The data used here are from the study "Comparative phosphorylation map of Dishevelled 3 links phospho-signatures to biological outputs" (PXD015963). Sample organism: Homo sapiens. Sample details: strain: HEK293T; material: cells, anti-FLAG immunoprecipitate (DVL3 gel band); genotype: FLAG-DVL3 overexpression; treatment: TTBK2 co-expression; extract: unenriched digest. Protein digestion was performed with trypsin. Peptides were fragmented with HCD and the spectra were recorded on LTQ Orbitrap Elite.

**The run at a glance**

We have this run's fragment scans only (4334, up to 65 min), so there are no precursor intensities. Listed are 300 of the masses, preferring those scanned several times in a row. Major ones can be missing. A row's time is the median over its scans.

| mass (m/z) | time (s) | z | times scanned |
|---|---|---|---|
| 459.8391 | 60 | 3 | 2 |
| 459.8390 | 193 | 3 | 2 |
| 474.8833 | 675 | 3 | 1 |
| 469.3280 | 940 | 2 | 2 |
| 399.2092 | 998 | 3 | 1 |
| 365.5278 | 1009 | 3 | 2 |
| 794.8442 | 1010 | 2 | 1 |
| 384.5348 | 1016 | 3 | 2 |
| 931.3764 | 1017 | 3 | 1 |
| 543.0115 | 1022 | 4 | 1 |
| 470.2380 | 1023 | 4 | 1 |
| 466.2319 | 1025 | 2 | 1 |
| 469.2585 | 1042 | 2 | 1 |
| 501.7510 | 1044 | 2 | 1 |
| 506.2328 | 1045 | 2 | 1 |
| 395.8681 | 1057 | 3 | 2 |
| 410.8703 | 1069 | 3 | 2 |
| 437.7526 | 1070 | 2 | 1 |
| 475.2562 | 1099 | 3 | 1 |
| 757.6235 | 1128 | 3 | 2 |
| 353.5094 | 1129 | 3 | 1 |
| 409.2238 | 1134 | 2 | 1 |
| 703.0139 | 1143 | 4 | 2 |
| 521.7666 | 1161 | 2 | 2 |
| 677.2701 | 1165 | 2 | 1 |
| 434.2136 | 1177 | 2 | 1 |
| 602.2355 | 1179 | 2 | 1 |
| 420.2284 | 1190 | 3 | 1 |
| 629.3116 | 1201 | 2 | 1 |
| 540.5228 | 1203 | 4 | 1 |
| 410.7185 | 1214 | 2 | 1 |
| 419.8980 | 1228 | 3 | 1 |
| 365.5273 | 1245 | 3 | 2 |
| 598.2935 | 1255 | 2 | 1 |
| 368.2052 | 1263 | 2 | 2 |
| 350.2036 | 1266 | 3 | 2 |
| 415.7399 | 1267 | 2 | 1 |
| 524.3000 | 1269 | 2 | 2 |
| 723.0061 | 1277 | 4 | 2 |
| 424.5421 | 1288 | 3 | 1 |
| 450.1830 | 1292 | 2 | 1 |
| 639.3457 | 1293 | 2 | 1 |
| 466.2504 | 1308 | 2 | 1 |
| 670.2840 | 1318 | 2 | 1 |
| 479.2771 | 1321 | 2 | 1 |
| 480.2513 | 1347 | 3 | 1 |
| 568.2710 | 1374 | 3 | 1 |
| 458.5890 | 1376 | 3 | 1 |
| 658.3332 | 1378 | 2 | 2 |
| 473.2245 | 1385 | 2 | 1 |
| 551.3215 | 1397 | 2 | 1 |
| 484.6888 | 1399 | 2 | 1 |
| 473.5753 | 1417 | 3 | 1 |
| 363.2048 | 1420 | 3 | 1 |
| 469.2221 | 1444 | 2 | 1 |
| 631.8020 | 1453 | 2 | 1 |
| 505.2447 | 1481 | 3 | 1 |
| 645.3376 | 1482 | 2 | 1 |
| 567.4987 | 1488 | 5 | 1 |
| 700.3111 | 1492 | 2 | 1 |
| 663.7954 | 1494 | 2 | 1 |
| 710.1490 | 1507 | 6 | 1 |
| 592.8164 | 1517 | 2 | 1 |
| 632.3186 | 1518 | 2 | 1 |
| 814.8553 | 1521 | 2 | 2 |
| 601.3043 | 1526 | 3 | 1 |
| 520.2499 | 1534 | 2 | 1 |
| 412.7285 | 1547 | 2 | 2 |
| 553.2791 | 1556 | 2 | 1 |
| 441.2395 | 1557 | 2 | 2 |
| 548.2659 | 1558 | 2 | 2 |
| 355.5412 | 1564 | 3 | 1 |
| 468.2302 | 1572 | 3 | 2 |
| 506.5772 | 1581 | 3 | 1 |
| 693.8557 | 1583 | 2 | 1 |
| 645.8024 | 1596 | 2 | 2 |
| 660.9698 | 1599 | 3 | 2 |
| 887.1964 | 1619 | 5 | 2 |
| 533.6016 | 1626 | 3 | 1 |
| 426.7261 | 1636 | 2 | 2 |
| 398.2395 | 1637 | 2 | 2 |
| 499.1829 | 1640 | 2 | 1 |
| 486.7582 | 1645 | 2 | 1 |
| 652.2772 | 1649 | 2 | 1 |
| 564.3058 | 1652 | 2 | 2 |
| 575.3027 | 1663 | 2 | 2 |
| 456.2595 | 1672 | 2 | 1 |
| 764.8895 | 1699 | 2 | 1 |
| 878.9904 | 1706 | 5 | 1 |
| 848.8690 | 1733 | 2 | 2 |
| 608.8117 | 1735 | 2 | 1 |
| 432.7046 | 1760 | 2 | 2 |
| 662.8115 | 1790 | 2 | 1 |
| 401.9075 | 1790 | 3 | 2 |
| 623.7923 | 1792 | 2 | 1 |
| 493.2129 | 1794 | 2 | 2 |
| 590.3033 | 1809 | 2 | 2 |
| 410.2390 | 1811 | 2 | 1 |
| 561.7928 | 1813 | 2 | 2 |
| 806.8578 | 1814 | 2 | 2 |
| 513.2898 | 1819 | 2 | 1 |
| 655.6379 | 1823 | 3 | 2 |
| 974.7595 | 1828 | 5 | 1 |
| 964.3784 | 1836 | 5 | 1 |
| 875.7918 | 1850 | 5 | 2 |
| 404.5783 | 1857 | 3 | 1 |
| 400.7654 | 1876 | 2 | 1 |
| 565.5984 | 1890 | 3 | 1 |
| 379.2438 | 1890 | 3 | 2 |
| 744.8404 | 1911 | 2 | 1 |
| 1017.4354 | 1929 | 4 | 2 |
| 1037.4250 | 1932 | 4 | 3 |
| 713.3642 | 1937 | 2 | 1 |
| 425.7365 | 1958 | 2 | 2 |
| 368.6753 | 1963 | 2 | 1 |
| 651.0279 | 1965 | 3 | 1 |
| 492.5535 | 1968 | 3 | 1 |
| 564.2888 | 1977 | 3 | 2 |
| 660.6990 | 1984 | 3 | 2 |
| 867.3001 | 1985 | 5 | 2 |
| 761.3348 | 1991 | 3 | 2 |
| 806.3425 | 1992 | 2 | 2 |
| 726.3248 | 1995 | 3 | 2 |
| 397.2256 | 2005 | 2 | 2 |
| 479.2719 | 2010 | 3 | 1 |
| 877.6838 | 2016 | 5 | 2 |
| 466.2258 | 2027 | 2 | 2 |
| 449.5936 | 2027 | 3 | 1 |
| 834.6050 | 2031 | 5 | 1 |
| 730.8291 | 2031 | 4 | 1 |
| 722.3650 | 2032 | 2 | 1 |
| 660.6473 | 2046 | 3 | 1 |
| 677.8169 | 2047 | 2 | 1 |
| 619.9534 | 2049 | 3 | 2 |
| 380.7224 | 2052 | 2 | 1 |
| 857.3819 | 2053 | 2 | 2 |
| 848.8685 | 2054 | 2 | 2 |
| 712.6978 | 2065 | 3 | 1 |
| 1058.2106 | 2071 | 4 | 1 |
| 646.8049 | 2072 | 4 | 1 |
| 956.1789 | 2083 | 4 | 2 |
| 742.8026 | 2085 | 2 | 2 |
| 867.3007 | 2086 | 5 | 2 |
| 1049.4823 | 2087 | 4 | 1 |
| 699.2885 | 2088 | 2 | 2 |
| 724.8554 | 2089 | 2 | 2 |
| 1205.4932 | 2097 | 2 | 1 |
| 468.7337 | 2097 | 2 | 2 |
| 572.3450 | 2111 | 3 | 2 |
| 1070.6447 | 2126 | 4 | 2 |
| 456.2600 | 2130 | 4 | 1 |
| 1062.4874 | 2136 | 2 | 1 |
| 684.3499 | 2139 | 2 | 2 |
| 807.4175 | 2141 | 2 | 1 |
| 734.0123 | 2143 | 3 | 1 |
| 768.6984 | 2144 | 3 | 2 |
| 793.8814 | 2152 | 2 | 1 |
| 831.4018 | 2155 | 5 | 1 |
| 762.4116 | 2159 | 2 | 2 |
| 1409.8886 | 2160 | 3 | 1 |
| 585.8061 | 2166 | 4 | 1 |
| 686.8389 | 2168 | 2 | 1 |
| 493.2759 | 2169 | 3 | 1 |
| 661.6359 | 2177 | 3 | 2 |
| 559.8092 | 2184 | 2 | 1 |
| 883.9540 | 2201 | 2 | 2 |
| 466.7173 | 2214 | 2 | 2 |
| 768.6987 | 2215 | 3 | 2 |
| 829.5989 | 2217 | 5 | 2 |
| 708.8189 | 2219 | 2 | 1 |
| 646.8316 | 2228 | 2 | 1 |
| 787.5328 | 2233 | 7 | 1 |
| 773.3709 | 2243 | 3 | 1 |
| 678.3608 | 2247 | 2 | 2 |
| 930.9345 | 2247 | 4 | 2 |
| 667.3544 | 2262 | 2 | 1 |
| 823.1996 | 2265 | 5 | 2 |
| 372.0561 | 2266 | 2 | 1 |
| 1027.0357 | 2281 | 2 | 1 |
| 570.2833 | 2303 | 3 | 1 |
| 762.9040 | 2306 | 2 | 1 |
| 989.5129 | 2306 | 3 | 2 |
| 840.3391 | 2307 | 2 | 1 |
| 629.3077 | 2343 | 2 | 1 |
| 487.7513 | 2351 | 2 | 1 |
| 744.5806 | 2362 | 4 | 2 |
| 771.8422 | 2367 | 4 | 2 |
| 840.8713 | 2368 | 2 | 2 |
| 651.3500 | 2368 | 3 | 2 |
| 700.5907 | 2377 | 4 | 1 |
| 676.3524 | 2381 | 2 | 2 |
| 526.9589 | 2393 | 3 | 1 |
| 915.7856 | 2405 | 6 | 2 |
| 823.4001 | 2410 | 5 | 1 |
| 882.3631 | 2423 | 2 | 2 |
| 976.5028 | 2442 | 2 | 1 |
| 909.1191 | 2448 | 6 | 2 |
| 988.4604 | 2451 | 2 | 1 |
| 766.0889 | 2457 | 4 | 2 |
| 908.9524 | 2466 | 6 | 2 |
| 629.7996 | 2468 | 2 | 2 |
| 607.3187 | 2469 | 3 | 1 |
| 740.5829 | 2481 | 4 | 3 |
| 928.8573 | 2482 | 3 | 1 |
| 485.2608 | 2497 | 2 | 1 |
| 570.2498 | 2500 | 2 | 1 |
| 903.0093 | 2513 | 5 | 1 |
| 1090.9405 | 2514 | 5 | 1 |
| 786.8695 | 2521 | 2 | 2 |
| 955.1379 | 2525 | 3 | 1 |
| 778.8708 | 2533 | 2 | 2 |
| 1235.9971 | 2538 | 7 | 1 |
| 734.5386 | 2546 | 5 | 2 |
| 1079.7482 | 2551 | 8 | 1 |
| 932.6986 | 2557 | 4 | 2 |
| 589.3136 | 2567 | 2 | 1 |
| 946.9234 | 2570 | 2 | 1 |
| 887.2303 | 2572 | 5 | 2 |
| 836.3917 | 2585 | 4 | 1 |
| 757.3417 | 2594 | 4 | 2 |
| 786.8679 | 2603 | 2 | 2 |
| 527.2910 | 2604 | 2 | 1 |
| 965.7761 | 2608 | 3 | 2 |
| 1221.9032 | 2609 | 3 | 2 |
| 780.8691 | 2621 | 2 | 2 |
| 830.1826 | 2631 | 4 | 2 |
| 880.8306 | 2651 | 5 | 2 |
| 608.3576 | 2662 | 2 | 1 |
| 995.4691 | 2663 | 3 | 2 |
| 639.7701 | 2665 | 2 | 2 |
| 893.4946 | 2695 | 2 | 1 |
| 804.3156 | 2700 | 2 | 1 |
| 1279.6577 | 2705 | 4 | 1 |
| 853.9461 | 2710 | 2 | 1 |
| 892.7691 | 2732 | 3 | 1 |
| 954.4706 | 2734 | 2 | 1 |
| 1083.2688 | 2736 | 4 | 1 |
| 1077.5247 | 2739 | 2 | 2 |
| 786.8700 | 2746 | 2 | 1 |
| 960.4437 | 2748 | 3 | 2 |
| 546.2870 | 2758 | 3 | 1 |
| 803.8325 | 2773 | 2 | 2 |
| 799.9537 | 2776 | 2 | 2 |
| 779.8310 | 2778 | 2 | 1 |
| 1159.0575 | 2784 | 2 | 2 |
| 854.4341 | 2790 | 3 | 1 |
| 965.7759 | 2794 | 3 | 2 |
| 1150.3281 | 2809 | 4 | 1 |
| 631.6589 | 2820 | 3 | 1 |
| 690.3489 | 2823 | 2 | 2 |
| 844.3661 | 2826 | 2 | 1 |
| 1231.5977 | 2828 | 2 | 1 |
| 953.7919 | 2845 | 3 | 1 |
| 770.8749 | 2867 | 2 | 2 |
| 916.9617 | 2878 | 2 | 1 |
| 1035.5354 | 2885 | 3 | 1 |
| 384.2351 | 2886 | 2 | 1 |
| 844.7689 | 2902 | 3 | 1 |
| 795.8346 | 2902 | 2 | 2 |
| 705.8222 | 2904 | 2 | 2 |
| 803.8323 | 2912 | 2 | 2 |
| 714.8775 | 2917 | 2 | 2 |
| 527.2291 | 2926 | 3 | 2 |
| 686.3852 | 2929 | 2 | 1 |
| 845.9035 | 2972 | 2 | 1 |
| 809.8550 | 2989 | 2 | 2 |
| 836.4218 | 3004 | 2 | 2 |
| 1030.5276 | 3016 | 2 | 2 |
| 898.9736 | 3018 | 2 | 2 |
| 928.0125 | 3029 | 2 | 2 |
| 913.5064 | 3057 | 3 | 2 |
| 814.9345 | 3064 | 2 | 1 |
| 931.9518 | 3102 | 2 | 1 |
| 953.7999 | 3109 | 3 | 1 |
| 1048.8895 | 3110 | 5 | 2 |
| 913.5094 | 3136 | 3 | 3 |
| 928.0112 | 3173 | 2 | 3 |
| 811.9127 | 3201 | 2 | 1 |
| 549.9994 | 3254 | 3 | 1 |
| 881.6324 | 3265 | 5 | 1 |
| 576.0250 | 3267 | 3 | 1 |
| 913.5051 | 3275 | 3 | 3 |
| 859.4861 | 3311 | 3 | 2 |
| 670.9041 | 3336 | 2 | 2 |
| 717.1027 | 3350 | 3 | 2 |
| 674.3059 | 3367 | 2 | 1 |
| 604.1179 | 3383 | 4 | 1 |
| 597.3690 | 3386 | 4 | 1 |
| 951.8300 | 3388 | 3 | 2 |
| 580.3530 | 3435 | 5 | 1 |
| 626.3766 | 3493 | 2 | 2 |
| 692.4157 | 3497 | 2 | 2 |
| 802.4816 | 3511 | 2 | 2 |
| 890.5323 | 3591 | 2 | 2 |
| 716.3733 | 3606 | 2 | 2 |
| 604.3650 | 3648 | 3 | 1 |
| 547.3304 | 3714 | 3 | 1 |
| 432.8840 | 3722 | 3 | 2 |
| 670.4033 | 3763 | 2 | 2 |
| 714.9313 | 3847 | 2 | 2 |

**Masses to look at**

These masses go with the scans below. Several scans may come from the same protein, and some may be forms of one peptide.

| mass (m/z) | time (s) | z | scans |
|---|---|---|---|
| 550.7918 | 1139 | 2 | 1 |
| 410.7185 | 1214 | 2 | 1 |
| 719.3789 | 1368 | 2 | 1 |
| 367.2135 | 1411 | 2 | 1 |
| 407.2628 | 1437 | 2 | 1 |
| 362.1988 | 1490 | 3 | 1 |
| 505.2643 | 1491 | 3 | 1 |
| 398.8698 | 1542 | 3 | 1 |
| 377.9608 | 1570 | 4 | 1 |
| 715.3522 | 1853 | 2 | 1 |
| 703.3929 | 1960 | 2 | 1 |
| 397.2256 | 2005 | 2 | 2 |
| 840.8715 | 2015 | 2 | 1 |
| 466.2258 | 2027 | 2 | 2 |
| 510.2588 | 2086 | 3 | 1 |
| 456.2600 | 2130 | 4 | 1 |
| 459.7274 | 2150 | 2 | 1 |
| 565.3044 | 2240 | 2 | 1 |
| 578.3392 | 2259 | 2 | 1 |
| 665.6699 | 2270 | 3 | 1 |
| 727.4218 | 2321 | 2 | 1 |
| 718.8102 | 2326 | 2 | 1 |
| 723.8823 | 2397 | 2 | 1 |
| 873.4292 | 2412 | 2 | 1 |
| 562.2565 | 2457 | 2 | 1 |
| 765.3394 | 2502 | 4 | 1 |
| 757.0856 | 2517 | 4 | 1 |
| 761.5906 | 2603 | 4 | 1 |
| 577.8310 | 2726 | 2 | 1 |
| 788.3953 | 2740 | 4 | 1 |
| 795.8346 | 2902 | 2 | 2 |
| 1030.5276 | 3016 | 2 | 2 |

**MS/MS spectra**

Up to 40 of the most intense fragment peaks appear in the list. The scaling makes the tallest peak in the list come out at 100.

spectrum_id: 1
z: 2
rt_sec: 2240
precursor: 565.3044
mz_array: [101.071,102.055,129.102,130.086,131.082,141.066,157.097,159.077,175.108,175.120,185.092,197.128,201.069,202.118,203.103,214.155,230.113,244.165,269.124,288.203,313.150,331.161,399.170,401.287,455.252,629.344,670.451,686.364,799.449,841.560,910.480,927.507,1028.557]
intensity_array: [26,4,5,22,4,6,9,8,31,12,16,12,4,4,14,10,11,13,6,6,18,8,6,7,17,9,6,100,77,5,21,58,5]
Leading candidate: TTQIGC[+125.0477]LLR (prob. 0.90)
Source protein: AP-2 complex subunit alpha-2 (AP2A2, O94973)
Assignments: 175.120: y1 +R | 288.203: y2 +L | 401.287: y3 +L | 629.344: y4 +C[+125.0477] | 686.364: y5 +G | 799.449: y6 +I | 927.507: y7 +Q | 1028.557: y8 +T | 203.103: b2 +TT | 331.161: b3 +Q | 910.480: y7-NH3 | 185.092: b2-H2O | 313.150: b3-H2O | 175.108: a2 | 202.118: int. TQ-CO | 230.113: int. TQ | 399.170: int. IGC[+125.0477] | 101.071: imm. Q

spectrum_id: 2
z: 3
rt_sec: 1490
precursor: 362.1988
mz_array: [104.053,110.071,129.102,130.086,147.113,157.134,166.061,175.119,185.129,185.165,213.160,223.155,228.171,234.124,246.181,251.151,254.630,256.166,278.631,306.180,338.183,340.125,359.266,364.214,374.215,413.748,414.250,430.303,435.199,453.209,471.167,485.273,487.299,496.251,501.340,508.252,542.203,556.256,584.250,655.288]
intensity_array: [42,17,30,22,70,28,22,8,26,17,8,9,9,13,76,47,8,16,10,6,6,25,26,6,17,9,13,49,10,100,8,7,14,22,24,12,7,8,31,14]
Leading candidate: IHSDMAAIVK (prob. 0.99)
Source protein: Segment polarity protein dishevelled homolog DVL-3 (DVL3, Q92997)
Assignments: 147.113: y1 +K | 246.181: y2 +V | 359.266: y3 +I | 430.303: y4 +A | 501.340: y5 +A | 251.151: b2 +IH | 338.183: b3 +S | 453.209: b4 +D | 584.250: b5 +M | 655.288: b6 +A | 129.102: y1-H2O | 130.086: y1-NH3 | 228.171: y2-H2O | 435.199: b4-H2O | 223.155: a2 | 556.256: a5 | 157.134: int. AI-CO | 185.129: int. AI | 185.165: int. IV-CO | 213.160: int. IV | 256.166: int. AAI | 340.125: int. HSD | 471.167: int. HSDM | 104.053: imm. M | 110.071: imm. H

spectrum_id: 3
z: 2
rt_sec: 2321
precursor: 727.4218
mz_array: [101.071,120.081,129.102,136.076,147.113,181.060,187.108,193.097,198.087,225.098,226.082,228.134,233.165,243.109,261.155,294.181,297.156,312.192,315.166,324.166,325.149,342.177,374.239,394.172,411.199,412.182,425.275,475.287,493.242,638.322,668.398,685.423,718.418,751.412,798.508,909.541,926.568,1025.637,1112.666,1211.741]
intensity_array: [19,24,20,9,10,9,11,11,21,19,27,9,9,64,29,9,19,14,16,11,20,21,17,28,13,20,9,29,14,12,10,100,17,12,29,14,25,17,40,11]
Leading candidate: QNVSVQLPITLNK (prob. 0.99)
Source protein: AP-2 complex subunit alpha-2 (AP2A2, O94973)
Assignments: 147.113: y1 +K | 261.155: y2 +N | 374.239: y3 +L | 475.287: y4 +T | 685.423: y6 +PI | 798.508: y7 +L | 926.568: y8 +Q | 1025.637: y9 +V | 1112.666: y10 +S | 1211.741: y11 +V | 243.109: b2 +QN | 342.177: b3 +V | 129.102: y1-H2O | 668.398: y6-NH3 | 909.541: y8-NH3 | 225.098: b2-H2O | 226.082: b2-NH3 | 324.166: b3-H2O | 325.149: b3-NH3 | 411.199: b4-H2O | 412.182: b4-NH3 | 638.322: b6-H2O | 751.412: b7-H2O | 101.071: a1 | 718.418: precursor-H2O^2 | 187.108: int. VS | 228.134: int. VQ | 294.181: int. PIT-H2O | 297.156: int. SVQ-H2O | 312.192: int. PIT | 315.166: int. SVQ | 425.275: int. LPIT

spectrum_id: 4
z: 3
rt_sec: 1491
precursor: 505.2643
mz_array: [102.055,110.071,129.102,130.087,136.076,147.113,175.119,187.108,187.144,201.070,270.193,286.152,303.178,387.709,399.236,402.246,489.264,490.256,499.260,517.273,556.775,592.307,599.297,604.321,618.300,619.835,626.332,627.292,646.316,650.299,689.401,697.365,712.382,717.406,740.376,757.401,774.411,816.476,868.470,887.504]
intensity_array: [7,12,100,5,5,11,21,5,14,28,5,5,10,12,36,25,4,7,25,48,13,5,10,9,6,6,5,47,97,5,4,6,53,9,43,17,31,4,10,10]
Leading candidate: RLEC[+125.0477]LKEDVQR (prob. 0.90)
Source protein: Cell division cycle 5-like protein (CDC5L, Q99459)
Assignments: 175.119: y1 +R | 303.178: y2 +Q | 402.246: y3 +V | 517.273: y4 +D | 646.316: y5 +E | 774.411: y6 +K | 387.709: y6^2 | 270.193: b2 +RL | 399.236: b3 +E | 627.292: b4 +C[+125.0477] | 740.376: b5 +L | 868.470: b6 +K | 499.260: b7^2 +E | 556.775: b8^2 +D | 286.152: y2-NH3 | 490.256: b7-H2O^2 | 599.297: a4 | 712.382: a5 | 102.055: imm. E

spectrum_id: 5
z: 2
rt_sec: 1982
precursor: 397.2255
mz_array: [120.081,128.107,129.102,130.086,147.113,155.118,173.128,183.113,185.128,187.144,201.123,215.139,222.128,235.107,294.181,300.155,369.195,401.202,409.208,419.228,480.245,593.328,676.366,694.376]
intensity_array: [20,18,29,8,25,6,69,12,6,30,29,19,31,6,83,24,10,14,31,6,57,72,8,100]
Leading candidate: VTLADFK (prob. 0.99)
Source protein: Segment polarity protein dishevelled homolog DVL-3 (DVL3, Q92997) (or a close relative)
Assignments: 147.113: y1 +K | 294.181: y2 +F | 409.208: y3 +D | 480.245: y4 +A | 593.328: y5 +L | 694.376: y6 +T | 201.123: b2 +VT | 129.102: y1-H2O | 130.086: y1-NH3 | 676.366: y6-H2O | 183.113: b2-H2O | 173.128: a2 | 185.128: int. LA | 187.144: int. TL-CO | 215.139: int. TL | 300.155: int. LAD | 401.202: int. TLAD | 120.081: imm. F

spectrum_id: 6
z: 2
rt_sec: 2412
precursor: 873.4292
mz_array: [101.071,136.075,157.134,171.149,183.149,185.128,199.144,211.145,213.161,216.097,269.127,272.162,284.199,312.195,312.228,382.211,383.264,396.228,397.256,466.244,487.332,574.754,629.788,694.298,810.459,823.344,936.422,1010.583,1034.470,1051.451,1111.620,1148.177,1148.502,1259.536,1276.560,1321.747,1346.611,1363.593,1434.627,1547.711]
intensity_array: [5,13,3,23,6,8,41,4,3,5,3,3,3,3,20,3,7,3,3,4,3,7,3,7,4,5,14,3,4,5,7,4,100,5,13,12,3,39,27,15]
Leading candidate: VVLASQPDLEC[+125.0477]GFSR (prob. 0.90)
Source protein: Cleavage and polyadenylation specificity factor subunit 2 (CPSF2, Q9P2I0)
Assignments: 466.244: y4 | 694.298: y5 +C[+125.0477] | 823.344: y6 +E | 936.422: y7 +L | 1051.451: y8 +D | 1148.502: y9 +P | 574.754: y9^2 | 1276.560: y10 +Q | 1363.593: y11 +S | 1434.627: y12 +A | 1547.711: y13 +L | 199.144: b2 +VV | 312.228: b3 +L | 383.264: b4 +A | 1259.536: y10-NH3 | 171.149: a2 | 157.134: int. LA-CO | 185.128: int. LA | 213.161: int. VL | 216.097: int. SQ | 272.162: int. LAS | 101.071: imm. Q

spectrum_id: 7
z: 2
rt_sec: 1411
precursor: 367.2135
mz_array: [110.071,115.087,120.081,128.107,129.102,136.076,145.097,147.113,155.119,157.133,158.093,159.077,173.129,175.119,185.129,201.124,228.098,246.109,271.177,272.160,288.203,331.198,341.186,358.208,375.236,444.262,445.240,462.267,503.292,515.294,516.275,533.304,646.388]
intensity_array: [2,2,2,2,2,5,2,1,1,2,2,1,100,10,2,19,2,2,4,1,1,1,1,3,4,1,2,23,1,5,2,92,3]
Leading candidate: SLASSLR (prob. 0.99)
Source protein: Segment polarity protein dishevelled homolog DVL-3 (DVL3, Q92997) (or a close relative)
Assignments: 175.119: y1 +R | 288.203: y2 +L | 375.236: y3 +S | 462.267: y4 +S | 533.304: y5 +A | 646.388: y6 +L | 201.124: b2 +SL | 272.160: b3 +A | 158.093: y1-NH3 | 271.177: y2-NH3 | 445.240: y4-NH3 | 515.294: y5-H2O | 516.275: y5-NH3 | 341.186: b4-H2O | 173.129: a2 | 358.208: precursor-H2O^2 | 157.133: int. LA-CO | 159.077: int. AS | 185.129: int. LA | 228.098: int. ASS-H2O | 246.109: int. ASS

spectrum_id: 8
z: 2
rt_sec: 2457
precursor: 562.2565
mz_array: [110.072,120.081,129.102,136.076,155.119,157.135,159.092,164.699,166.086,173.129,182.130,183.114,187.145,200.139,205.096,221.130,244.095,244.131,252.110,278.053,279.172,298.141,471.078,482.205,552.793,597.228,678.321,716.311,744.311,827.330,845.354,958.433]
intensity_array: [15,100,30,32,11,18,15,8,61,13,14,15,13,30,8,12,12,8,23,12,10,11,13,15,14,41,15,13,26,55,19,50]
Leading candidate: HNTEDFTLF (prob. 0.99)
Source protein: Cleavage and polyadenylation specificity factor subunit 2 (CPSF2, Q9P2I0)
Assignments: 166.086: y1 +F | 279.172: y2 +L | 252.110: b2 +HN | 482.205: b4 +TE | 597.228: b5 +D | 845.354: b7 +FT | 958.433: b8 +L | 827.330: b7-H2O | 110.072: imm. H | 120.081: imm. F

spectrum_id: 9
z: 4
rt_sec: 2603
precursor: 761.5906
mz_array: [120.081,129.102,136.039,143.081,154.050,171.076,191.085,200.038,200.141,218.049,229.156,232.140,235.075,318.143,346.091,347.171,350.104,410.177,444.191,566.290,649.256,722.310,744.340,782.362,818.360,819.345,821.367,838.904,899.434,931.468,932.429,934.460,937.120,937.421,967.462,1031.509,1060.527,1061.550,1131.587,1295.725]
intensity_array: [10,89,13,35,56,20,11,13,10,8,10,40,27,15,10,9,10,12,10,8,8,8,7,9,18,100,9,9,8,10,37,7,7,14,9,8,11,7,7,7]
Leading candidate: SM[+15.9949]DDDFGVVKEEISDDNAKLPC[+125.0477]FN[+0.9840]GR (prob. 0.90)
Source protein: Segment polarity protein dishevelled homolog DVL-3 (DVL3, Q92997)
Assignments: 232.140: y2 +GR | 347.171: y3 +N[+0.9840] | 819.345: y6 +PC[+125.0477]F | 410.177: y6^2 | 932.429: y7 +L | 1060.527: y8 +K | 566.290: y9^2 +A | 235.075: b2 +SM[+15.9949] | 350.104: b3 +D | 171.076: b2-CH4SO | 346.091: int. DDD | 120.081: imm. F

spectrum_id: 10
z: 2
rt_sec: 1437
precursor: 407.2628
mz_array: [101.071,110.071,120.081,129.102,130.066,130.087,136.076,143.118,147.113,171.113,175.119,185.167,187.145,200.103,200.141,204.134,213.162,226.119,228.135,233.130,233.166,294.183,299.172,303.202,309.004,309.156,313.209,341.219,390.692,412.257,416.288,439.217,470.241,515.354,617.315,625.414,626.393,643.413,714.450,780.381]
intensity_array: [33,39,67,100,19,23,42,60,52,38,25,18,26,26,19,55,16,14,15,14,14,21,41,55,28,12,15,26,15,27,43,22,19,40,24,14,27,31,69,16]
Leading candidate: VAQVLVGK (prob. 0.99)
Source protein: Zinc finger CCCH-type antiviral protein 1 (ZC3HAV1, Q7Z2W4)
Assignments: 147.113: y1 +K | 204.134: y2 +G | 303.202: y3 +V | 416.288: y4 +L | 515.354: y5 +V | 643.413: y6 +Q | 714.450: y7 +A | 171.113: b2 +VA | 299.172: b3 +Q | 129.102: y1-H2O | 130.087: y1-NH3 | 626.393: y6-NH3 | 143.118: a2 | 185.167: int. VL-CO | 200.103: int. AQ | 200.141: int. QV-CO | 213.162: int. VL | 228.135: int. QV | 341.219: int. QVL | 412.257: int. AQVL | 101.071: imm. Q

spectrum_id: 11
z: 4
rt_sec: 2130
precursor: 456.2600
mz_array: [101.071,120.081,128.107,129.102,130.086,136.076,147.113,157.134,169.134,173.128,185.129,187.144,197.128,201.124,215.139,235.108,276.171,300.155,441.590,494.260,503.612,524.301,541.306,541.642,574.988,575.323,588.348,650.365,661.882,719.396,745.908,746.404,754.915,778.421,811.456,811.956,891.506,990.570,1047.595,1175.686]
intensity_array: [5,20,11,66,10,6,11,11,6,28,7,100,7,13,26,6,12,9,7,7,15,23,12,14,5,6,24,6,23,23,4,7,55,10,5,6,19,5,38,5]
Leading candidate: VTLADFKGVLQRPSYK (prob. 0.99)
Source protein: Segment polarity protein dishevelled homolog DVL-3 (DVL3, Q92997)
Assignments: 147.113: y1 +K | 494.260: y4 +PSY | 650.365: y5 +R | 778.421: y6 +Q | 891.506: y7 +L | 990.570: y8 +V | 1047.595: y9 +G | 524.301: y9^2 | 1175.686: y10 +K | 588.348: y10^2 | 661.882: y11^2 +F | 441.590: y11^3 | 719.396: y12^2 +D | 754.915: y13^2 +A | 503.612: y13^3 | 811.456: y14^2 +L | 541.306: y14^3 | 574.988: y15^3 +T | 201.124: b2 +VT | 129.102: y1-H2O | 130.086: y1-NH3 | 745.908: y13-H2O^2 | 746.404: y13-NH3^2 | 173.128: a2 | 157.134: int. LA-CO | 185.129: int. LA | 187.144: int. TL-CO | 197.128: int. TL-H2O | 215.139: int. TL | 276.171: int. FK | 300.155: int. LAD | 101.071: imm. Q | 120.081: imm. F | 136.076: imm. Y | 541.642: y14^3 iso1 | 575.323: y15^3 iso1 | 811.956: y14^2 iso1

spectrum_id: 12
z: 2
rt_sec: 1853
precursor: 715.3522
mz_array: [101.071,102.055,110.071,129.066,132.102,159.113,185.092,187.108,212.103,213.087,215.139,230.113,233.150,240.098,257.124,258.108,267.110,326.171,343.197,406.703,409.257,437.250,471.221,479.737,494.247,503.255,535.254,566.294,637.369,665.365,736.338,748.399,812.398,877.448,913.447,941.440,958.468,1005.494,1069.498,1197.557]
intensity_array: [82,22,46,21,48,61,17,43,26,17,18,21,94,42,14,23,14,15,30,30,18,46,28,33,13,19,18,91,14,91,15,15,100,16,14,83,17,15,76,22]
Leading candidate: SVLHEVM[Oxidation]EQQTL (prob. 0.99)
Source protein: DNA replication licensing factor MCM4 (MCM4, P33991)
Assignments: 132.102: y1 +L | 233.150: y2 +T | 187.108: b2 +SV | 437.250: b4 +LH | 566.294: b5 +E | 665.365: b6 +V | 812.398: b7 +M[Oxidation] | 406.703: b7^2 | 941.440: b8 +E | 471.221: b8^2 | 1069.498: b9 +Q | 535.254: b9^2 | 1197.557: b10 +Q | 215.139: y2-H2O | 343.197: y3-H2O | 748.399: b7-CH4SO | 877.448: b8-CH4SO | 1005.494: b9-CH4SO | 159.113: a2 | 409.257: a4 | 637.369: a6 | 913.447: a8 | 212.103: int. QT-H2O | 230.113: int. QT | 240.098: int. EQ-H2O | 257.124: int. QQ | 258.108: int. EQ | 267.110: int. HE | 101.071: imm. Q | 102.055: imm. E | 110.071: imm. H

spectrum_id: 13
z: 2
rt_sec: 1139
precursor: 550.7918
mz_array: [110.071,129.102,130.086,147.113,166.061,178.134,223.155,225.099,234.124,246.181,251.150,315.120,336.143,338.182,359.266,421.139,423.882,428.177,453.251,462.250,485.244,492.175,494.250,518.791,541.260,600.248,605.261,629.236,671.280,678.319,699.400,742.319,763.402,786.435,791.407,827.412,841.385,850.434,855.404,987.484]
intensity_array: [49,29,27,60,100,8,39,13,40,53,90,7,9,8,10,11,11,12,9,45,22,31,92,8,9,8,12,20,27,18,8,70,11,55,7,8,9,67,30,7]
Against scan 2, this peptide measures about 15.99 Da heavier. Recurring here: scan 2's b2, b3, y1, y2 and y3. Moved by the same mass: that scan's b5 to 600.248, b6 to 671.280.
Leading candidate: IHSDM[Oxidation]AAIVK (prob. 0.99)
Source protein: Segment polarity protein dishevelled homolog DVL-3 (DVL3, Q92997)
Assignments: 147.113: y1 +K | 246.181: y2 +V | 359.266: y3 +I | 763.402: y7 | 850.434: y8 +S | 987.484: y9 +H | 494.250: y9^2 | 251.150: b2 +IH | 338.182: b3 +S | 600.248: b5 +DM[Oxidation] | 671.280: b6 +A | 336.143: b6^2 | 742.319: b7 +A | 855.404: b8 +I | 129.102: y1-H2O | 130.086: y1-NH3 | 699.400: y7-CH4SO | 786.435: y8-CH4SO | 462.250: y9-CH4SO^2 | 485.244: y9-H2O^2 | 678.319: b7-CH4SO | 791.407: b8-CH4SO | 223.155: a2 | 827.412: a8 | 518.791: precursor-CH4SO^2 | 225.099: int. HS | 421.139: int. SDM[Oxidation]A | 110.071: imm. H

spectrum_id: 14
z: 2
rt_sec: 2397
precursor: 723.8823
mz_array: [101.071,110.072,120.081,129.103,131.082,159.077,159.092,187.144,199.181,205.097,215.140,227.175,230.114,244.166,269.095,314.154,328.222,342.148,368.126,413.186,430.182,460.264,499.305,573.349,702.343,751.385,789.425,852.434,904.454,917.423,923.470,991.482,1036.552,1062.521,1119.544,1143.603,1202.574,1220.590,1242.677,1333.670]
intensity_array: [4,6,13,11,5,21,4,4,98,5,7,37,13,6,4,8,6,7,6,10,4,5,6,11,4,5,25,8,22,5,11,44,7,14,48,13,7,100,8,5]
Leading candidate: LITGASDSELRVW (prob. 0.99)
Source protein: WD repeat-containing protein 3 (WDR3, Q9UNX4)
Assignments: 205.097: y1 +W | 460.264: y3 +RV | 573.349: y4 +L | 789.425: y6 +SE | 904.454: y7 +D | 991.482: y8 +S | 1062.521: y9 +A | 1119.544: y10 +G | 1220.590: y11 +T | 1333.670: y12 +I | 227.175: b2 +LI | 328.222: b3 +T | 1143.603: b11 | 1242.677: b12 +V | 1202.574: y11-H2O | 199.181: a2 | 131.082: int. TG-CO | 159.077: int. TG | 187.144: int. IT-CO | 215.140: int. IT | 230.114: int. TGA | 159.092: imm. W

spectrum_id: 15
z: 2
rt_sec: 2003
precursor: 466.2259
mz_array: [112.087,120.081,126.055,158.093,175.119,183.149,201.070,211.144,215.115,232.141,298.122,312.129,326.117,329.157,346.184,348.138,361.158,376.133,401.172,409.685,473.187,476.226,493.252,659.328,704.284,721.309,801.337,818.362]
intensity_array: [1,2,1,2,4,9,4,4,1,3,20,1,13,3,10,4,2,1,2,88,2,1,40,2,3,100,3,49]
Leading candidate: LPC[+125.0477]FNGR (prob. 0.90)
Source protein: Segment polarity protein dishevelled homolog DVL-3 (DVL3, Q92997) (or a close relative)
Assignments: 175.119: y1 +R | 232.141: y2 +G | 346.184: y3 +N | 493.252: y4 +F | 721.309: y5 +C[+125.0477] | 361.158: y5^2 | 818.362: y6 +P | 409.685: y6^2 | 211.144: b2 +LP | 158.093: y1-NH3 | 215.115: y2-NH3 | 329.157: y3-NH3 | 476.226: y4-NH3 | 704.284: y5-NH3 | 801.337: y6-NH3 | 401.172: y6-NH3^2 | 183.149: a2 | 298.122: int. PC[+125.0477]-CO | 326.117: int. PC[+125.0477] | 348.138: int. C[+125.0477]F-CO | 376.133: int. C[+125.0477]F | 473.187: int. PC[+125.0477]F | 112.087: imm. R-NH3 | 120.081: imm. F

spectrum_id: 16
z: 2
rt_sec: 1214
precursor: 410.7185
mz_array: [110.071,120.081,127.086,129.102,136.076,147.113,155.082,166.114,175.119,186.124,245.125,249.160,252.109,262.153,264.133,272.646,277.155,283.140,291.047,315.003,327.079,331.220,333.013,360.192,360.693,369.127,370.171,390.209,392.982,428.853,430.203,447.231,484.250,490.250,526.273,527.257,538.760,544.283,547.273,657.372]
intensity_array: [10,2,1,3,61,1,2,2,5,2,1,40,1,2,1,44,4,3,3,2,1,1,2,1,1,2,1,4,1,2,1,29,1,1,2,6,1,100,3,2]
Leading candidate: YLPGQSR (prob. 0.99)
Source protein: Cell division cycle 5-like protein (CDC5L, Q99459)
Assignments: 175.119: y1 +R | 262.153: y2 +S | 390.209: y3 +Q | 447.231: y4 +G | 544.283: y5 +P | 272.646: y5^2 | 657.372: y6 +L | 277.155: b2 +YL | 245.125: y2-NH3 | 430.203: y4-NH3 | 526.273: y5-H2O | 527.257: y5-NH3 | 264.133: y5-NH3^2 | 249.160: a2 | 127.086: int. PG-CO | 155.082: int. PG | 283.140: int. PGQ | 370.171: int. PGQS | 136.076: imm. Y

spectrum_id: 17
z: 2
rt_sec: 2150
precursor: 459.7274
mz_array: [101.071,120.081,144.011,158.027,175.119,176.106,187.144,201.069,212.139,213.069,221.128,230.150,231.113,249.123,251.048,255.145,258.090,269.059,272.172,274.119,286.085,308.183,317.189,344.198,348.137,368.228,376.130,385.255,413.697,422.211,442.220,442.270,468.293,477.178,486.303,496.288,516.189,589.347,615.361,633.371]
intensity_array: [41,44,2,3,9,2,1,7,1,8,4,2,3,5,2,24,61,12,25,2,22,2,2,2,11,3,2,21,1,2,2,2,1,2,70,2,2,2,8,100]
Leading candidate: GC[+125.0477]FTLPR (prob. 0.90)
Source protein: Segment polarity protein dishevelled homolog DVL-3 (DVL3, Q92997)
Assignments: 175.119: y1 +R | 272.172: y2 +P | 385.255: y3 +L | 486.303: y4 +T | 633.371: y5 +F | 317.189: y5^2 | 286.085: b2 +GC[+125.0477] | 255.145: y2-NH3 | 368.228: y3-NH3 | 468.293: y4-H2O | 615.361: y5-H2O | 308.183: y5-H2O^2 | 422.211: y6-H2O^2 | 516.189: b4-H2O | 258.090: a2 | 221.128: int. FT-CO | 231.113: int. FT-H2O | 249.123: int. FT | 348.137: int. C[+125.0477]F-CO | 376.130: int. C[+125.0477]F | 477.178: int. C[+125.0477]FT | 120.081: imm. F

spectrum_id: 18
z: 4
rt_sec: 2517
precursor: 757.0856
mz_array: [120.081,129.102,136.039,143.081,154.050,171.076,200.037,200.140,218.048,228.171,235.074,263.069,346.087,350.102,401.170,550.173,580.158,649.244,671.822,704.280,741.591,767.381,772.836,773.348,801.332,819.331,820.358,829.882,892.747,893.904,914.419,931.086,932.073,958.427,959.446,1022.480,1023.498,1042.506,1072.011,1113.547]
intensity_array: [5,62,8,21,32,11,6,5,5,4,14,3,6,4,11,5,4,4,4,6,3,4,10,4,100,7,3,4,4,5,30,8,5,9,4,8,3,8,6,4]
Leading candidate: SM[+15.9949]DDDFGVVKEEISDDNAKLPC[+125.0477]FN[-17.0265]GR (prob. 0.35)
Source protein: Segment polarity protein dishevelled homolog DVL-3 (DVL3, Q92997), if the peptide is right
Assignments: 704.280: y5 | 801.332: y6 +P | 401.170: y6^2 | 914.419: y7 +L | 1042.506: y8 +K | 1113.547: y9 +A | 671.822: y11^2 +DN | 772.836: y13^2 +SD | 893.904: y15^2 +EI | 958.427: y16^2 +E | 1022.480: y17^2 +K | 1072.011: y18^2 +V | 892.747: y23^3 | 931.086: y24^3 +D | 235.074: b2 +SM[+15.9949] | 350.102: b3 +D | 580.158: b5 +DD | 932.073: b24^3 | 171.076: b2-CH4SO | 200.140: int. AK | 228.171: int. VK | 263.069: int. M[+15.9949]D | 346.087: int. DDD | 120.081: imm. F

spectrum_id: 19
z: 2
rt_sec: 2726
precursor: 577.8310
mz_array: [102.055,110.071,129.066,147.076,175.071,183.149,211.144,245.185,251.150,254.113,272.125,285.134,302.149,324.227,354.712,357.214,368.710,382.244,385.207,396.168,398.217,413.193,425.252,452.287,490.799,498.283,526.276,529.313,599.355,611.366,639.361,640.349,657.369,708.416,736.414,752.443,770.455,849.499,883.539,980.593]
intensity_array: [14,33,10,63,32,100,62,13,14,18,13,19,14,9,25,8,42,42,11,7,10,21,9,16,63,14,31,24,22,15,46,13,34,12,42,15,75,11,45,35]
Leading candidate: SSPLIQFHLL (prob. 0.99)
Source protein: AP-2 complex subunit alpha-2 (AP2A2, O94973)
Assignments: 245.185: y2 +LL | 382.244: y3 +H | 529.313: y4 +F | 657.369: y5 +Q | 770.455: y6 +I | 883.539: y7 +L | 980.593: y8 +P | 490.799: y8^2 | 175.071: b2 +SS | 272.125: b3 +P | 385.207: b4 +L | 640.349: y5-NH3 | 254.113: b3-H2O | 147.076: a2 | 357.214: a4 | 183.149: int. PL-CO | 211.144: int. PL | 251.150: int. HL | 285.134: int. FH | 324.227: int. PLI | 398.217: int. FHL | 413.193: int. QFH | 452.287: int. PLIQ | 526.276: int. IQFH | 599.355: int. PLIQF | 736.414: int. PLIQFH | 110.071: imm. H

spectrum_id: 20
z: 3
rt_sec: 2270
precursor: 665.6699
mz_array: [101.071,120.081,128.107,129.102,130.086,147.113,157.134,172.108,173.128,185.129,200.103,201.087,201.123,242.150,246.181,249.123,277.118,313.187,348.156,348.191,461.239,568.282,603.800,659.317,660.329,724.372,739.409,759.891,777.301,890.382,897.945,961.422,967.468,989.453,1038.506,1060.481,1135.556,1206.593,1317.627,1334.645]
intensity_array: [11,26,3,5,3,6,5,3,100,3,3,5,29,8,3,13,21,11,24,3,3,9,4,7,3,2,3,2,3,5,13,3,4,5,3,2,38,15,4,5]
Leading candidate: TVFEALQAPAC[+125.0477]HENLVK (prob. 0.90)
Source protein: AP-2 complex subunit alpha-2 (AP2A2, O94973)
Assignments: 147.113: y1 +K | 246.181: y2 +V | 739.409: y6 | 967.468: y7 +C[+125.0477] | 1038.506: y8 +A | 1135.556: y9 +P | 568.282: y9^2 | 1206.593: y10 +A | 603.800: y10^2 | 1334.645: y11 +Q | 724.372: y12^2 +L | 759.891: y13^2 +A | 897.945: y15^2 +FE | 201.123: b2 +TV | 348.191: b3 +F | 129.102: y1-H2O | 130.086: y1-NH3 | 1317.627: y11-NH3 | 659.317: y11-NH3^2 | 173.128: a2 | 157.134: int. AL-CO | 172.108: int. QA-CO | 185.129: int. AL | 200.103: int. QA | 201.087: int. EA | 242.150: int. LQ | 249.123: int. FE-CO | 277.118: int. FE | 313.187: int. ALQ | 348.156: int. FEA | 461.239: int. FEAL | 777.301: int. PAC[+125.0477]HEN | 101.071: imm. Q | 120.081: imm. F

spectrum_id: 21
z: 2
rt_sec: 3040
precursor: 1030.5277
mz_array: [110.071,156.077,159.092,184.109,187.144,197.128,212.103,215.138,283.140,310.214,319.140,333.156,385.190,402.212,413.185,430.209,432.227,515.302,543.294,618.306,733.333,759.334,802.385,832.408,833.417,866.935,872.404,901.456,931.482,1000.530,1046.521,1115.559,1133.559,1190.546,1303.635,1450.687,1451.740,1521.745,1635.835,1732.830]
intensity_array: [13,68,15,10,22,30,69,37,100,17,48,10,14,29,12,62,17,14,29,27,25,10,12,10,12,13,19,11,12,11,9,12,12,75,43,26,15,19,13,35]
Leading candidate: ITIPNAFIGSDVVDWLYH (prob. 0.50); else ITIPNAFLGSDVVDWLYH (prob. 0.50)
Source protein: Segment polarity protein dishevelled homolog DVL-3 (DVL3, Q92997) (or a close relative)
Assignments for the first candidate: 156.077: y1 +H | 319.140: y2 +Y | 432.227: y3 +L | 618.306: y4 +W | 733.333: y5 +D | 832.408: y6 +V | 931.482: y7 +V | 1190.546: y10 +GSD | 1303.635: y11 +I | 1450.687: y12 +F | 1521.745: y13 +A | 1732.830: y15 +PN | 866.935: y15^2 | 215.138: b2 +IT | 197.128: b2-H2O | 310.214: b3-H2O | 187.144: a2 | 184.109: int. PN-CO | 212.103: int. PN | 283.140: int. PNA | 333.156: int. NAF | 430.209: int. PNAF | 543.294: int. PNAFI | 110.071: imm. H | 159.092: imm. W

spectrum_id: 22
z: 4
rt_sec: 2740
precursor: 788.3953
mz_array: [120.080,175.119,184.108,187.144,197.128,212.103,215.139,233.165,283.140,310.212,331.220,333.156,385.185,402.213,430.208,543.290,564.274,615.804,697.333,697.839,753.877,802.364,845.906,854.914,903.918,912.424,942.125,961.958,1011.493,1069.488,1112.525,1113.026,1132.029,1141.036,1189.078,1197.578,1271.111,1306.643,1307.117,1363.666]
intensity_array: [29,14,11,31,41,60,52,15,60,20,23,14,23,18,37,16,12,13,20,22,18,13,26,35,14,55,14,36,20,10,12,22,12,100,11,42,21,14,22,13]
Leading candidate: ITIPNAFIGSDVVDW[Oxidation]LYHNVEGFTDRR (prob. 0.90)
Source protein: Segment polarity protein dishevelled homolog DVL-3 (DVL3, Q92997)
Assignments: 175.119: y1 +R | 331.220: y2 +R | 615.804: y10^2 | 697.333: y11^2 +Y | 753.877: y12^2 +L | 854.914: y13^2 +W[Oxidation] | 912.424: y14^2 +D | 961.958: y15^2 +V | 1011.493: y16^2 +V | 1112.525: y18^2 +SD | 1141.036: y19^2 +G | 1197.578: y20^2 +I | 1271.111: y21^2 +F | 1306.643: y22^2 +A | 1363.666: y23^2 +N | 215.139: b2 +IT | 845.906: y13-H2O^2 | 903.918: y14-NH3^2 | 1132.029: y19-H2O^2 | 197.128: b2-H2O | 310.212: b3-H2O | 187.144: a2 | 184.108: int. PN-CO | 212.103: int. PN | 283.140: int. PNA | 333.156: int. NAF | 430.208: int. PNAF | 543.290: int. PNAFI | 120.080: imm. F | 697.839: y11^2 iso1 | 1113.026: y18^2 iso1

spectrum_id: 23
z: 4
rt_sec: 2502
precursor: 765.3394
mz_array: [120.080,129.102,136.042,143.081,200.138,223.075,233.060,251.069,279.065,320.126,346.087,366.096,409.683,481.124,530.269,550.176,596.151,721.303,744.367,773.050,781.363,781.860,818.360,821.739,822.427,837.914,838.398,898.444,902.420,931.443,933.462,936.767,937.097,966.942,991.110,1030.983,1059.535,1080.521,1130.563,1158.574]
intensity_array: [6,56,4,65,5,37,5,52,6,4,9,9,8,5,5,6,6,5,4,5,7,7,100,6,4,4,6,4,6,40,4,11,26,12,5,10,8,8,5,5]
Leading candidate: SM[+31.9898]DDDFGVVKEEISDDNAKLPC[+125.0477]FNGR (prob. 0.40)
Source protein: Segment polarity protein dishevelled homolog DVL-3 (DVL3, Q92997), if the peptide is right
Assignments: 721.303: y5 | 818.360: y6 +P | 409.683: y6^2 | 931.443: y7 +L | 1059.535: y8 +K | 530.269: y8^2 | 1130.563: y9 +A | 781.363: y13^2 | 837.914: y14^2 +I | 902.420: y15^2 +E | 966.942: y16^2 +E | 1030.983: y17^2 +K | 1080.521: y18^2 +V | 1158.574: y20^2 +GV | 821.739: y21^3 +F | 936.767: y24^3 +DDD | 991.110: y25^3 +M[+31.9898] | 251.069: b2 +SM[+31.9898] | 366.096: b3 +D | 481.124: b4 +D | 596.151: b5 +D | 233.060: b2-H2O | 223.075: a2 | 200.138: int. AK | 279.065: int. M[+31.9898]D | 320.126: int. DFG | 346.087: int. DDD | 120.080: imm. F | 781.860: y13^2 iso1 | 937.097: y24^3 iso1

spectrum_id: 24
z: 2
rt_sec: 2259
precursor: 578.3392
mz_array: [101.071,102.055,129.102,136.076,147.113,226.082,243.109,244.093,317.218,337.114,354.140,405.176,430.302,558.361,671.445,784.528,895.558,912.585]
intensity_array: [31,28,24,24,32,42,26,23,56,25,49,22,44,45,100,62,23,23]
Leading candidate: ENQLLQIGLK (prob. 0.99)
Source protein: AP-2 complex subunit alpha-2 (AP2A2, O94973)
Assignments: 147.113: y1 +K | 317.218: y3 +GL | 430.302: y4 +I | 558.361: y5 +Q | 671.445: y6 +L | 784.528: y7 +L | 912.585: y8 +Q | 244.093: b2 +EN | 129.102: y1-H2O | 895.558: y8-NH3 | 226.082: b2-H2O | 354.140: b3-H2O | 102.055: a1 | 243.109: int. NQ | 101.071: imm. Q

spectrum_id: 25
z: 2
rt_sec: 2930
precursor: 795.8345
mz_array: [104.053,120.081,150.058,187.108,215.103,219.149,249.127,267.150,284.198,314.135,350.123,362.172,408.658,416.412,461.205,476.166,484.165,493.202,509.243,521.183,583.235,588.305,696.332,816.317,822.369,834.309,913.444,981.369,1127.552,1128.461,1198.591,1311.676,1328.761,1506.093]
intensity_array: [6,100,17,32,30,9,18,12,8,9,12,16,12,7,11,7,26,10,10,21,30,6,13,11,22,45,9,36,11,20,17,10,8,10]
Leading candidate: M[Oxidation]AMGNPSEFFVDVM (prob. 0.55); else MAM[Oxidation]GNPSEFFVDVM (prob. 0.45)
Source protein: Segment polarity protein dishevelled homolog DVL-3 (DVL3, Q92997) (or a close relative)
Assignments for the first candidate: 150.058: y1 +M | 249.127: y2 +V | 350.123: b3 +M[Oxidation]AM | 521.183: b5 +GN | 834.309: b8 +PSE | 981.369: b9 +F | 1128.461: b10 +F | 187.108: int. VD-CO | 215.103: int. VD | 314.135: int. PSE | 362.172: int. FVD | 461.205: int. PSEF | 509.243: int. FFVD | 104.053: imm. M | 120.081: imm. F

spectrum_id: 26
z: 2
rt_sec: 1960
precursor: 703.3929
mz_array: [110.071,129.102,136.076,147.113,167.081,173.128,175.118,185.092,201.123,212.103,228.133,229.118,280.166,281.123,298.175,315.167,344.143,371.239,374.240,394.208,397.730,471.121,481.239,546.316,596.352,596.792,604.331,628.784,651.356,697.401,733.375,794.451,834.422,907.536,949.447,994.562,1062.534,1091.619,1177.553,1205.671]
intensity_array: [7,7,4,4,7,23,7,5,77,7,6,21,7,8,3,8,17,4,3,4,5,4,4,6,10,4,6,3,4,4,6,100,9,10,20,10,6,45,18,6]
Leading candidate: SLNPSLPTPQPVR (prob. 0.99)
Source protein: WD repeat-containing protein 3 (WDR3, Q9UNX4)
Assignments: 175.118: y1 +R | 371.239: y3 +PV | 596.352: y5 +PQ | 697.401: y6 +T | 794.451: y7 +P | 397.730: y7^2 | 907.536: y8 +L | 994.562: y9 +S | 1091.619: y10 +P | 546.316: y10^2 | 1205.671: y11 +N | 201.123: b2 +SL | 315.167: b3 +N | 651.356: y12-NH3^2 | 394.208: b4-H2O | 481.239: b5-H2O | 173.128: a2 | 167.081: int. PS-H2O | 185.092: int. PS | 212.103: int. NP | 228.133: int. LN | 280.166: int. PSL-H2O | 298.175: int. PSL

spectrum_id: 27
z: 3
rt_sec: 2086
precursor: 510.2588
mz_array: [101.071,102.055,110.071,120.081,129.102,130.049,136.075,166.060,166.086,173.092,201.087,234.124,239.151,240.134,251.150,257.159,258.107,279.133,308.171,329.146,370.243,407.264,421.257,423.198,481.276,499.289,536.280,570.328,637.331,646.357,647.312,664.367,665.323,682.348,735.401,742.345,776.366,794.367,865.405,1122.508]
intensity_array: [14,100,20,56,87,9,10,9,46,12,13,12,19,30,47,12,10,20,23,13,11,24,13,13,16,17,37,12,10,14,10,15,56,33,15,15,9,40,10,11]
Leading candidate: LHGLDEEAEQKLF (prob. 0.99)
Source protein: DNA replication licensing factor MCM4 (MCM4, P33991)
Assignments: 166.086: y1 +F | 407.264: y3 +KL | 664.367: y5 +EQ | 735.401: y6 +A | 251.150: b2 +LH | 308.171: b3 +G | 421.257: b4 +L | 536.280: b5 +D | 665.323: b6 +E | 794.367: b7 +E | 865.405: b8 +A | 1122.508: b10 +EQ | 682.348: b12^2 +KL | 646.357: y5-H2O | 647.312: b6-H2O | 637.331: a6 | 173.092: int. EA-CO | 201.087: int. EA | 257.159: int. QK | 258.107: int. EQ | 329.146: int. AEQ | 370.243: int. QKL | 423.198: int. HGLD | 499.289: int. EQKL | 101.071: imm. Q | 102.055: imm. E | 110.071: imm. H | 120.081: imm. F

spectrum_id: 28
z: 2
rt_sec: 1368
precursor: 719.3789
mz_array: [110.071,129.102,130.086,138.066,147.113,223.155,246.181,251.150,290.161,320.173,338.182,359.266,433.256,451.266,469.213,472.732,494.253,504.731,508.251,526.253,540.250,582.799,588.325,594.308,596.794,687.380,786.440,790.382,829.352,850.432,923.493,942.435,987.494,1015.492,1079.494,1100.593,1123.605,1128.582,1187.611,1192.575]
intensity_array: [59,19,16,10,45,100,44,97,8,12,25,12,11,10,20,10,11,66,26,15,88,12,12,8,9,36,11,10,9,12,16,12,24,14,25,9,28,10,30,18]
Compared with scan 13, the neutral mass is about 337.17 Da heavier. Shared peaks include scan 13's y1, y2, y3, y8, y9 and y9^2. Moved by the same mass, divided by the ion's charge: that scan's b2 to 588.325 (b5 here), b6^2 to 504.731 (b9^2 here), b7 to 1079.494 (b10 here), b8 to 1192.575 (b11 here).
Leading candidate: HLSIHSDM[Oxidation]AAIVK (prob. 0.99)
Source protein: Segment polarity protein dishevelled homolog DVL-3 (DVL3, Q92997)
Assignments: 147.113: y1 +K | 246.181: y2 +V | 359.266: y3 +I | 850.432: y8 | 987.494: y9 +H | 494.253: y9^2 | 1187.611: y11 +SI | 594.308: y11^2 | 251.150: b2 +HL | 338.182: b3 +S | 451.266: b4 +I | 588.325: b5 +H | 790.382: b7 +SD | 469.213: b8^2 +M[Oxidation] | 504.731: b9^2 +A | 1079.494: b10 +A | 540.250: b10^2 | 1192.575: b11 +I | 596.794: b11^2 | 129.102: y1-H2O | 130.086: y1-NH3 | 786.440: y8-CH4SO | 923.493: y9-CH4SO | 1123.605: y11-CH4SO | 320.173: b3-H2O | 433.256: b4-H2O | 1015.492: b10-CH4SO | 1128.582: b11-CH4SO | 223.155: a2 | 687.380: precursor-CH4SO^2 | 110.071: imm. H

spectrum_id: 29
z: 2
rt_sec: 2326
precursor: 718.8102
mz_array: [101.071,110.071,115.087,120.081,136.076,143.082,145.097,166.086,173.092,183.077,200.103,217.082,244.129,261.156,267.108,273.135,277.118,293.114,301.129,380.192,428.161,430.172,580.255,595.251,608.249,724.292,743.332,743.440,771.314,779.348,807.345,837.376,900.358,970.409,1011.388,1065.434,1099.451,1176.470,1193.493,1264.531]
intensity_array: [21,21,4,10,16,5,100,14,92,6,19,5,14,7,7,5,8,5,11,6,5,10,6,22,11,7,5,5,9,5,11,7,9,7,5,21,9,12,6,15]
Leading candidate: TAAQC[+125.0477]LEHYEF (prob. 0.90)
Source protein: Cell division cycle 5-like protein (CDC5L, Q99459)
Assignments: 166.086: y1 +F | 595.251: y4 +HYE | 724.292: y5 +E | 837.376: y6 +L | 1065.434: y7 +C[+125.0477] | 1193.493: y8 +Q | 1264.531: y9 +A | 173.092: b2 +TA | 244.129: b3 +A | 277.118: y2-H2O | 1176.470: y8-NH3 | 145.097: a2 | 115.087: int. AA-CO | 143.082: int. AA | 200.103: int. AQ | 267.108: int. EH | 273.135: int. HY-CO | 293.114: int. YE | 301.129: int. HY | 380.192: int. LEH | 428.161: int. AQC[+125.0477] | 430.172: int. EHY | 608.249: int. C[+125.0477]LEH | 101.071: imm. Q | 110.071: imm. H | 120.081: imm. F | 136.076: imm. Y

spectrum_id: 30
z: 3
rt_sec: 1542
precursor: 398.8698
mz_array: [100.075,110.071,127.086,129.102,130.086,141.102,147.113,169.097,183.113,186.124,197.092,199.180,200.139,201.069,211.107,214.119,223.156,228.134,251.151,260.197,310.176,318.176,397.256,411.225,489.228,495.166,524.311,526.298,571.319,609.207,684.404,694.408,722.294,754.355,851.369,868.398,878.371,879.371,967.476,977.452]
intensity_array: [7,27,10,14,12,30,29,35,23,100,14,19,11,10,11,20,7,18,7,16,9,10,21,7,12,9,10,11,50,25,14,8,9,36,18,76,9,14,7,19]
Leading candidate: LNVNC[+125.0477]EHIK (prob. 0.90)
Source protein: DNA replication licensing factor MCM4 (MCM4, P33991)
Assignments: 147.113: y1 +K | 260.197: y2 +I | 397.256: y3 +H | 526.298: y4 +E | 754.355: y5 +C[+125.0477] | 868.398: y6 +N | 228.134: b2 +LN | 129.102: y1-H2O | 130.086: y1-NH3 | 851.369: y6-NH3 | 211.107: b2-NH3 | 310.176: b3-NH3 | 200.139: a2 | 495.166: int. C[+125.0477]EH | 609.207: int. NC[+125.0477]EH | 110.071: imm. H

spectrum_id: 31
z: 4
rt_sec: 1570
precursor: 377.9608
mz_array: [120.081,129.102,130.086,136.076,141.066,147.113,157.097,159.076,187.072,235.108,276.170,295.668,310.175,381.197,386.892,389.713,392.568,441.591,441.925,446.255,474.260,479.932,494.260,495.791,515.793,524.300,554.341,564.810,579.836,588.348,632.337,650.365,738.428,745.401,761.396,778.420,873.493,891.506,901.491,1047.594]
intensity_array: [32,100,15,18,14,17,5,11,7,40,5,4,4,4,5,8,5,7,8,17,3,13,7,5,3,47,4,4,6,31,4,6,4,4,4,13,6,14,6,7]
Compared with scan 11, this peptide measures about 313.20 Da lighter. Shared peaks include scan 11's y4, y5, y6, y7, y9, y9^2, y10^2 and y11^3.
Leading candidate: ADFKGVLQRPSYK (prob. 0.99)
Source protein: Segment polarity protein dishevelled homolog DVL-3 (DVL3, Q92997)
Assignments: 147.113: y1 +K | 310.175: y2 +Y | 494.260: y4 +PS | 650.365: y5 +R | 778.420: y6 +Q | 389.713: y6^2 | 891.506: y7 +L | 446.255: y7^2 | 495.791: y8^2 +V | 1047.594: y9 +G | 524.300: y9^2 | 588.348: y10^2 +K | 392.568: y10^3 | 441.591: y11^3 +F | 479.932: y12^3 +D | 187.072: b2 +AD | 129.102: y1-H2O | 130.086: y1-NH3 | 761.396: y6-NH3 | 381.197: y6-NH3^2 | 873.493: y7-H2O | 515.793: y9-NH3^2 | 579.836: y10-NH3^2 | 159.076: a2 | 157.097: int. GV | 276.170: int. FK | 120.081: imm. F | 136.076: imm. Y | 441.925: y11^3 iso1

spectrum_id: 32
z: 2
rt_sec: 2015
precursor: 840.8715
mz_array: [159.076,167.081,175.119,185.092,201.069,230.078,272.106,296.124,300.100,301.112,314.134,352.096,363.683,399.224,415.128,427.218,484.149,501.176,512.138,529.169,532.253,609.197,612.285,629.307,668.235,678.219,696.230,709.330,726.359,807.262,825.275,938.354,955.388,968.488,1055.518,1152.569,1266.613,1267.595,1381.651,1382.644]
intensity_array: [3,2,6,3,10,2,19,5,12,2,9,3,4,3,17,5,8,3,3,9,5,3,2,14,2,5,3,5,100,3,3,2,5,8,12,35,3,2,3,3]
Leading candidate: C[+125.0477]ADNPSELPPPMER (prob. 0.90)
Source protein: Segment polarity protein dishevelled homolog DVL-3 (DVL3, Q92997)
Assignments: 175.119: y1 +R | 532.253: y4 +PME | 629.307: y5 +P | 726.359: y6 +P | 968.488: y8 +EL | 1055.518: y9 +S | 1152.569: y10 +P | 1266.613: y11 +N | 1381.651: y12 +D | 300.100: b2 +C[+125.0477]A | 415.128: b3 +D | 529.169: b4 +N | 955.388: b8 | 612.285: y5-NH3 | 709.330: y6-NH3 | 609.197: b5-NH3 | 696.230: b6-NH3 | 825.275: b7-NH3 | 938.354: b8-NH3 | 201.069: a1 | 272.106: a2 | 501.176: a4 | 167.081: int. PS-H2O | 185.092: int. PS | 230.078: int. DN | 296.124: int. PSE-H2O | 301.112: int. ADN | 314.134: int. PSE | 427.218: int. PSEL | 1382.644: y12 iso1

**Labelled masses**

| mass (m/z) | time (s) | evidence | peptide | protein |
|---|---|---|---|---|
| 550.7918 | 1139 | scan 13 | IHSDM[Oxidation]AAIVK | DVL3 |
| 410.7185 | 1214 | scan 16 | YLPGQSR | CDC5L |
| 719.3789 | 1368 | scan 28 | HLSIHSDM[Oxidation]AAIVK | DVL3 |
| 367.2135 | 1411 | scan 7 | SLASSLR | DVL3 (or a close relative) |
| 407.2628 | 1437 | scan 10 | VAQVLVGK | ZC3HAV1 |
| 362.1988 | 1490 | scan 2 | IHSDMAAIVK | DVL3 |
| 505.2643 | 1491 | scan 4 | RLEC[+125.0477]LKEDVQR | CDC5L |
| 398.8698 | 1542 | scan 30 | LNVNC[+125.0477]EHIK | MCM4 |
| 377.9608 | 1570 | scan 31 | ADFKGVLQRPSYK | DVL3 |
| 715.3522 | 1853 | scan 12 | SVLHEVM[Oxidation]EQQTL | MCM4 |
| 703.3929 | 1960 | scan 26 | SLNPSLPTPQPVR | WDR3 |
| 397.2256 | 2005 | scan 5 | VTLADFK | DVL3 (or a close relative) |
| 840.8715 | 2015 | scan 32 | C[+125.0477]ADNPSELPPPMER | DVL3 |
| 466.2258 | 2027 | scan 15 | LPC[+125.0477]FNGR | DVL3 (or a close relative) |
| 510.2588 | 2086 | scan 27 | LHGLDEEAEQKLF | MCM4 |
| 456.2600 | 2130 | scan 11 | VTLADFKGVLQRPSYK | DVL3 |
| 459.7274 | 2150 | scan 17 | GC[+125.0477]FTLPR | DVL3 |
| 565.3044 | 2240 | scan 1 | TTQIGC[+125.0477]LLR | AP2A2 |
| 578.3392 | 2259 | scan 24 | ENQLLQIGLK | AP2A2 |
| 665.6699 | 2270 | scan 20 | TVFEALQAPAC[+125.0477]HENLVK | AP2A2 |
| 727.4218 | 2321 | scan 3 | QNVSVQLPITLNK | AP2A2 |
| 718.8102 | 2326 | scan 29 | TAAQC[+125.0477]LEHYEF | CDC5L |
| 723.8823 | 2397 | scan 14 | LITGASDSELRVW | WDR3 |
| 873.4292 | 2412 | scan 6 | VVLASQPDLEC[+125.0477]GFSR | CPSF2 |
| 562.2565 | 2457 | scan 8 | HNTEDFTLF | CPSF2 |
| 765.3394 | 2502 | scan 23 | SM[+31.9898]DDDFGVVKEEISDDNAKLPC[+125.0477]FNGR (only a guess) | DVL3, if the peptide is right |
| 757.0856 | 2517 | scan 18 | SM[+15.9949]DDDFGVVKEEISDDNAKLPC[+125.0477]FN[-17.0265]GR (only a guess) | DVL3, if the peptide is right |
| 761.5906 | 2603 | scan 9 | SM[+15.9949]DDDFGVVKEEISDDNAKLPC[+125.0477]FN[+0.9840]GR | DVL3 |
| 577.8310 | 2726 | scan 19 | SSPLIQFHLL | AP2A2 |
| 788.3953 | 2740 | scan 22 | ITIPNAFIGSDVVDW[Oxidation]LYHNVEGFTDRR | DVL3 |
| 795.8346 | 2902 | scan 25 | M[Oxidation]AMGNPSEFFVDVM (site uncertain) | DVL3 (or a close relative) |
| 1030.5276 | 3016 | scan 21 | ITIPNAFIGSDVVDWLYH (I or L uncertain) | DVL3 (or a close relative) |

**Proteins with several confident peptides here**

- Scans 1, 3, 19, 20 and 24: 5 peptides of AP-2 complex subunit alpha-2 (AP2A2, O94973). These scans cover residues 481-497, 516-525, 719-728, 813-825 and 898-906 of its 939 residues.
- Scans 2, 5, 7, 9, 11, 13, 15, 17, 21, 22, 25, 28, 31 and 32: 13 peptides of Segment polarity protein dishevelled homolog DVL-3 (DVL3, Q92997). These scans cover residues 28-43, 48-73, 92-105, 343-349, 405-417, 436-462, 639-645 and 703-716 of its 716 residues. 5 of the peptides could also come from a close relative. Scans 18 and 23 may belong here too.
- Scans 4, 16 and 29: 3 peptides of Cell division cycle 5-like protein (CDC5L, Q99459). These scans cover residues 92-102, 670-676 and 766-776 of its 802 residues.
- Scans 6 and 8: 2 peptides of Cleavage and polyadenylation specificity factor subunit 2 (CPSF2, Q9P2I0). These scans cover residues 106-114 and 325-339 of its 782 residues.
- Scans 12, 27 and 30: 3 peptides of DNA replication licensing factor MCM4 (MCM4, P33991). These scans cover residues 208-216, 429-441 and 585-596 of its 863 residues.
- Scans 14 and 26: 2 peptides of WD repeat-containing protein 3 (WDR3, Q9UNX4). These scans cover residues 206-218 and 393-405 of its 943 residues.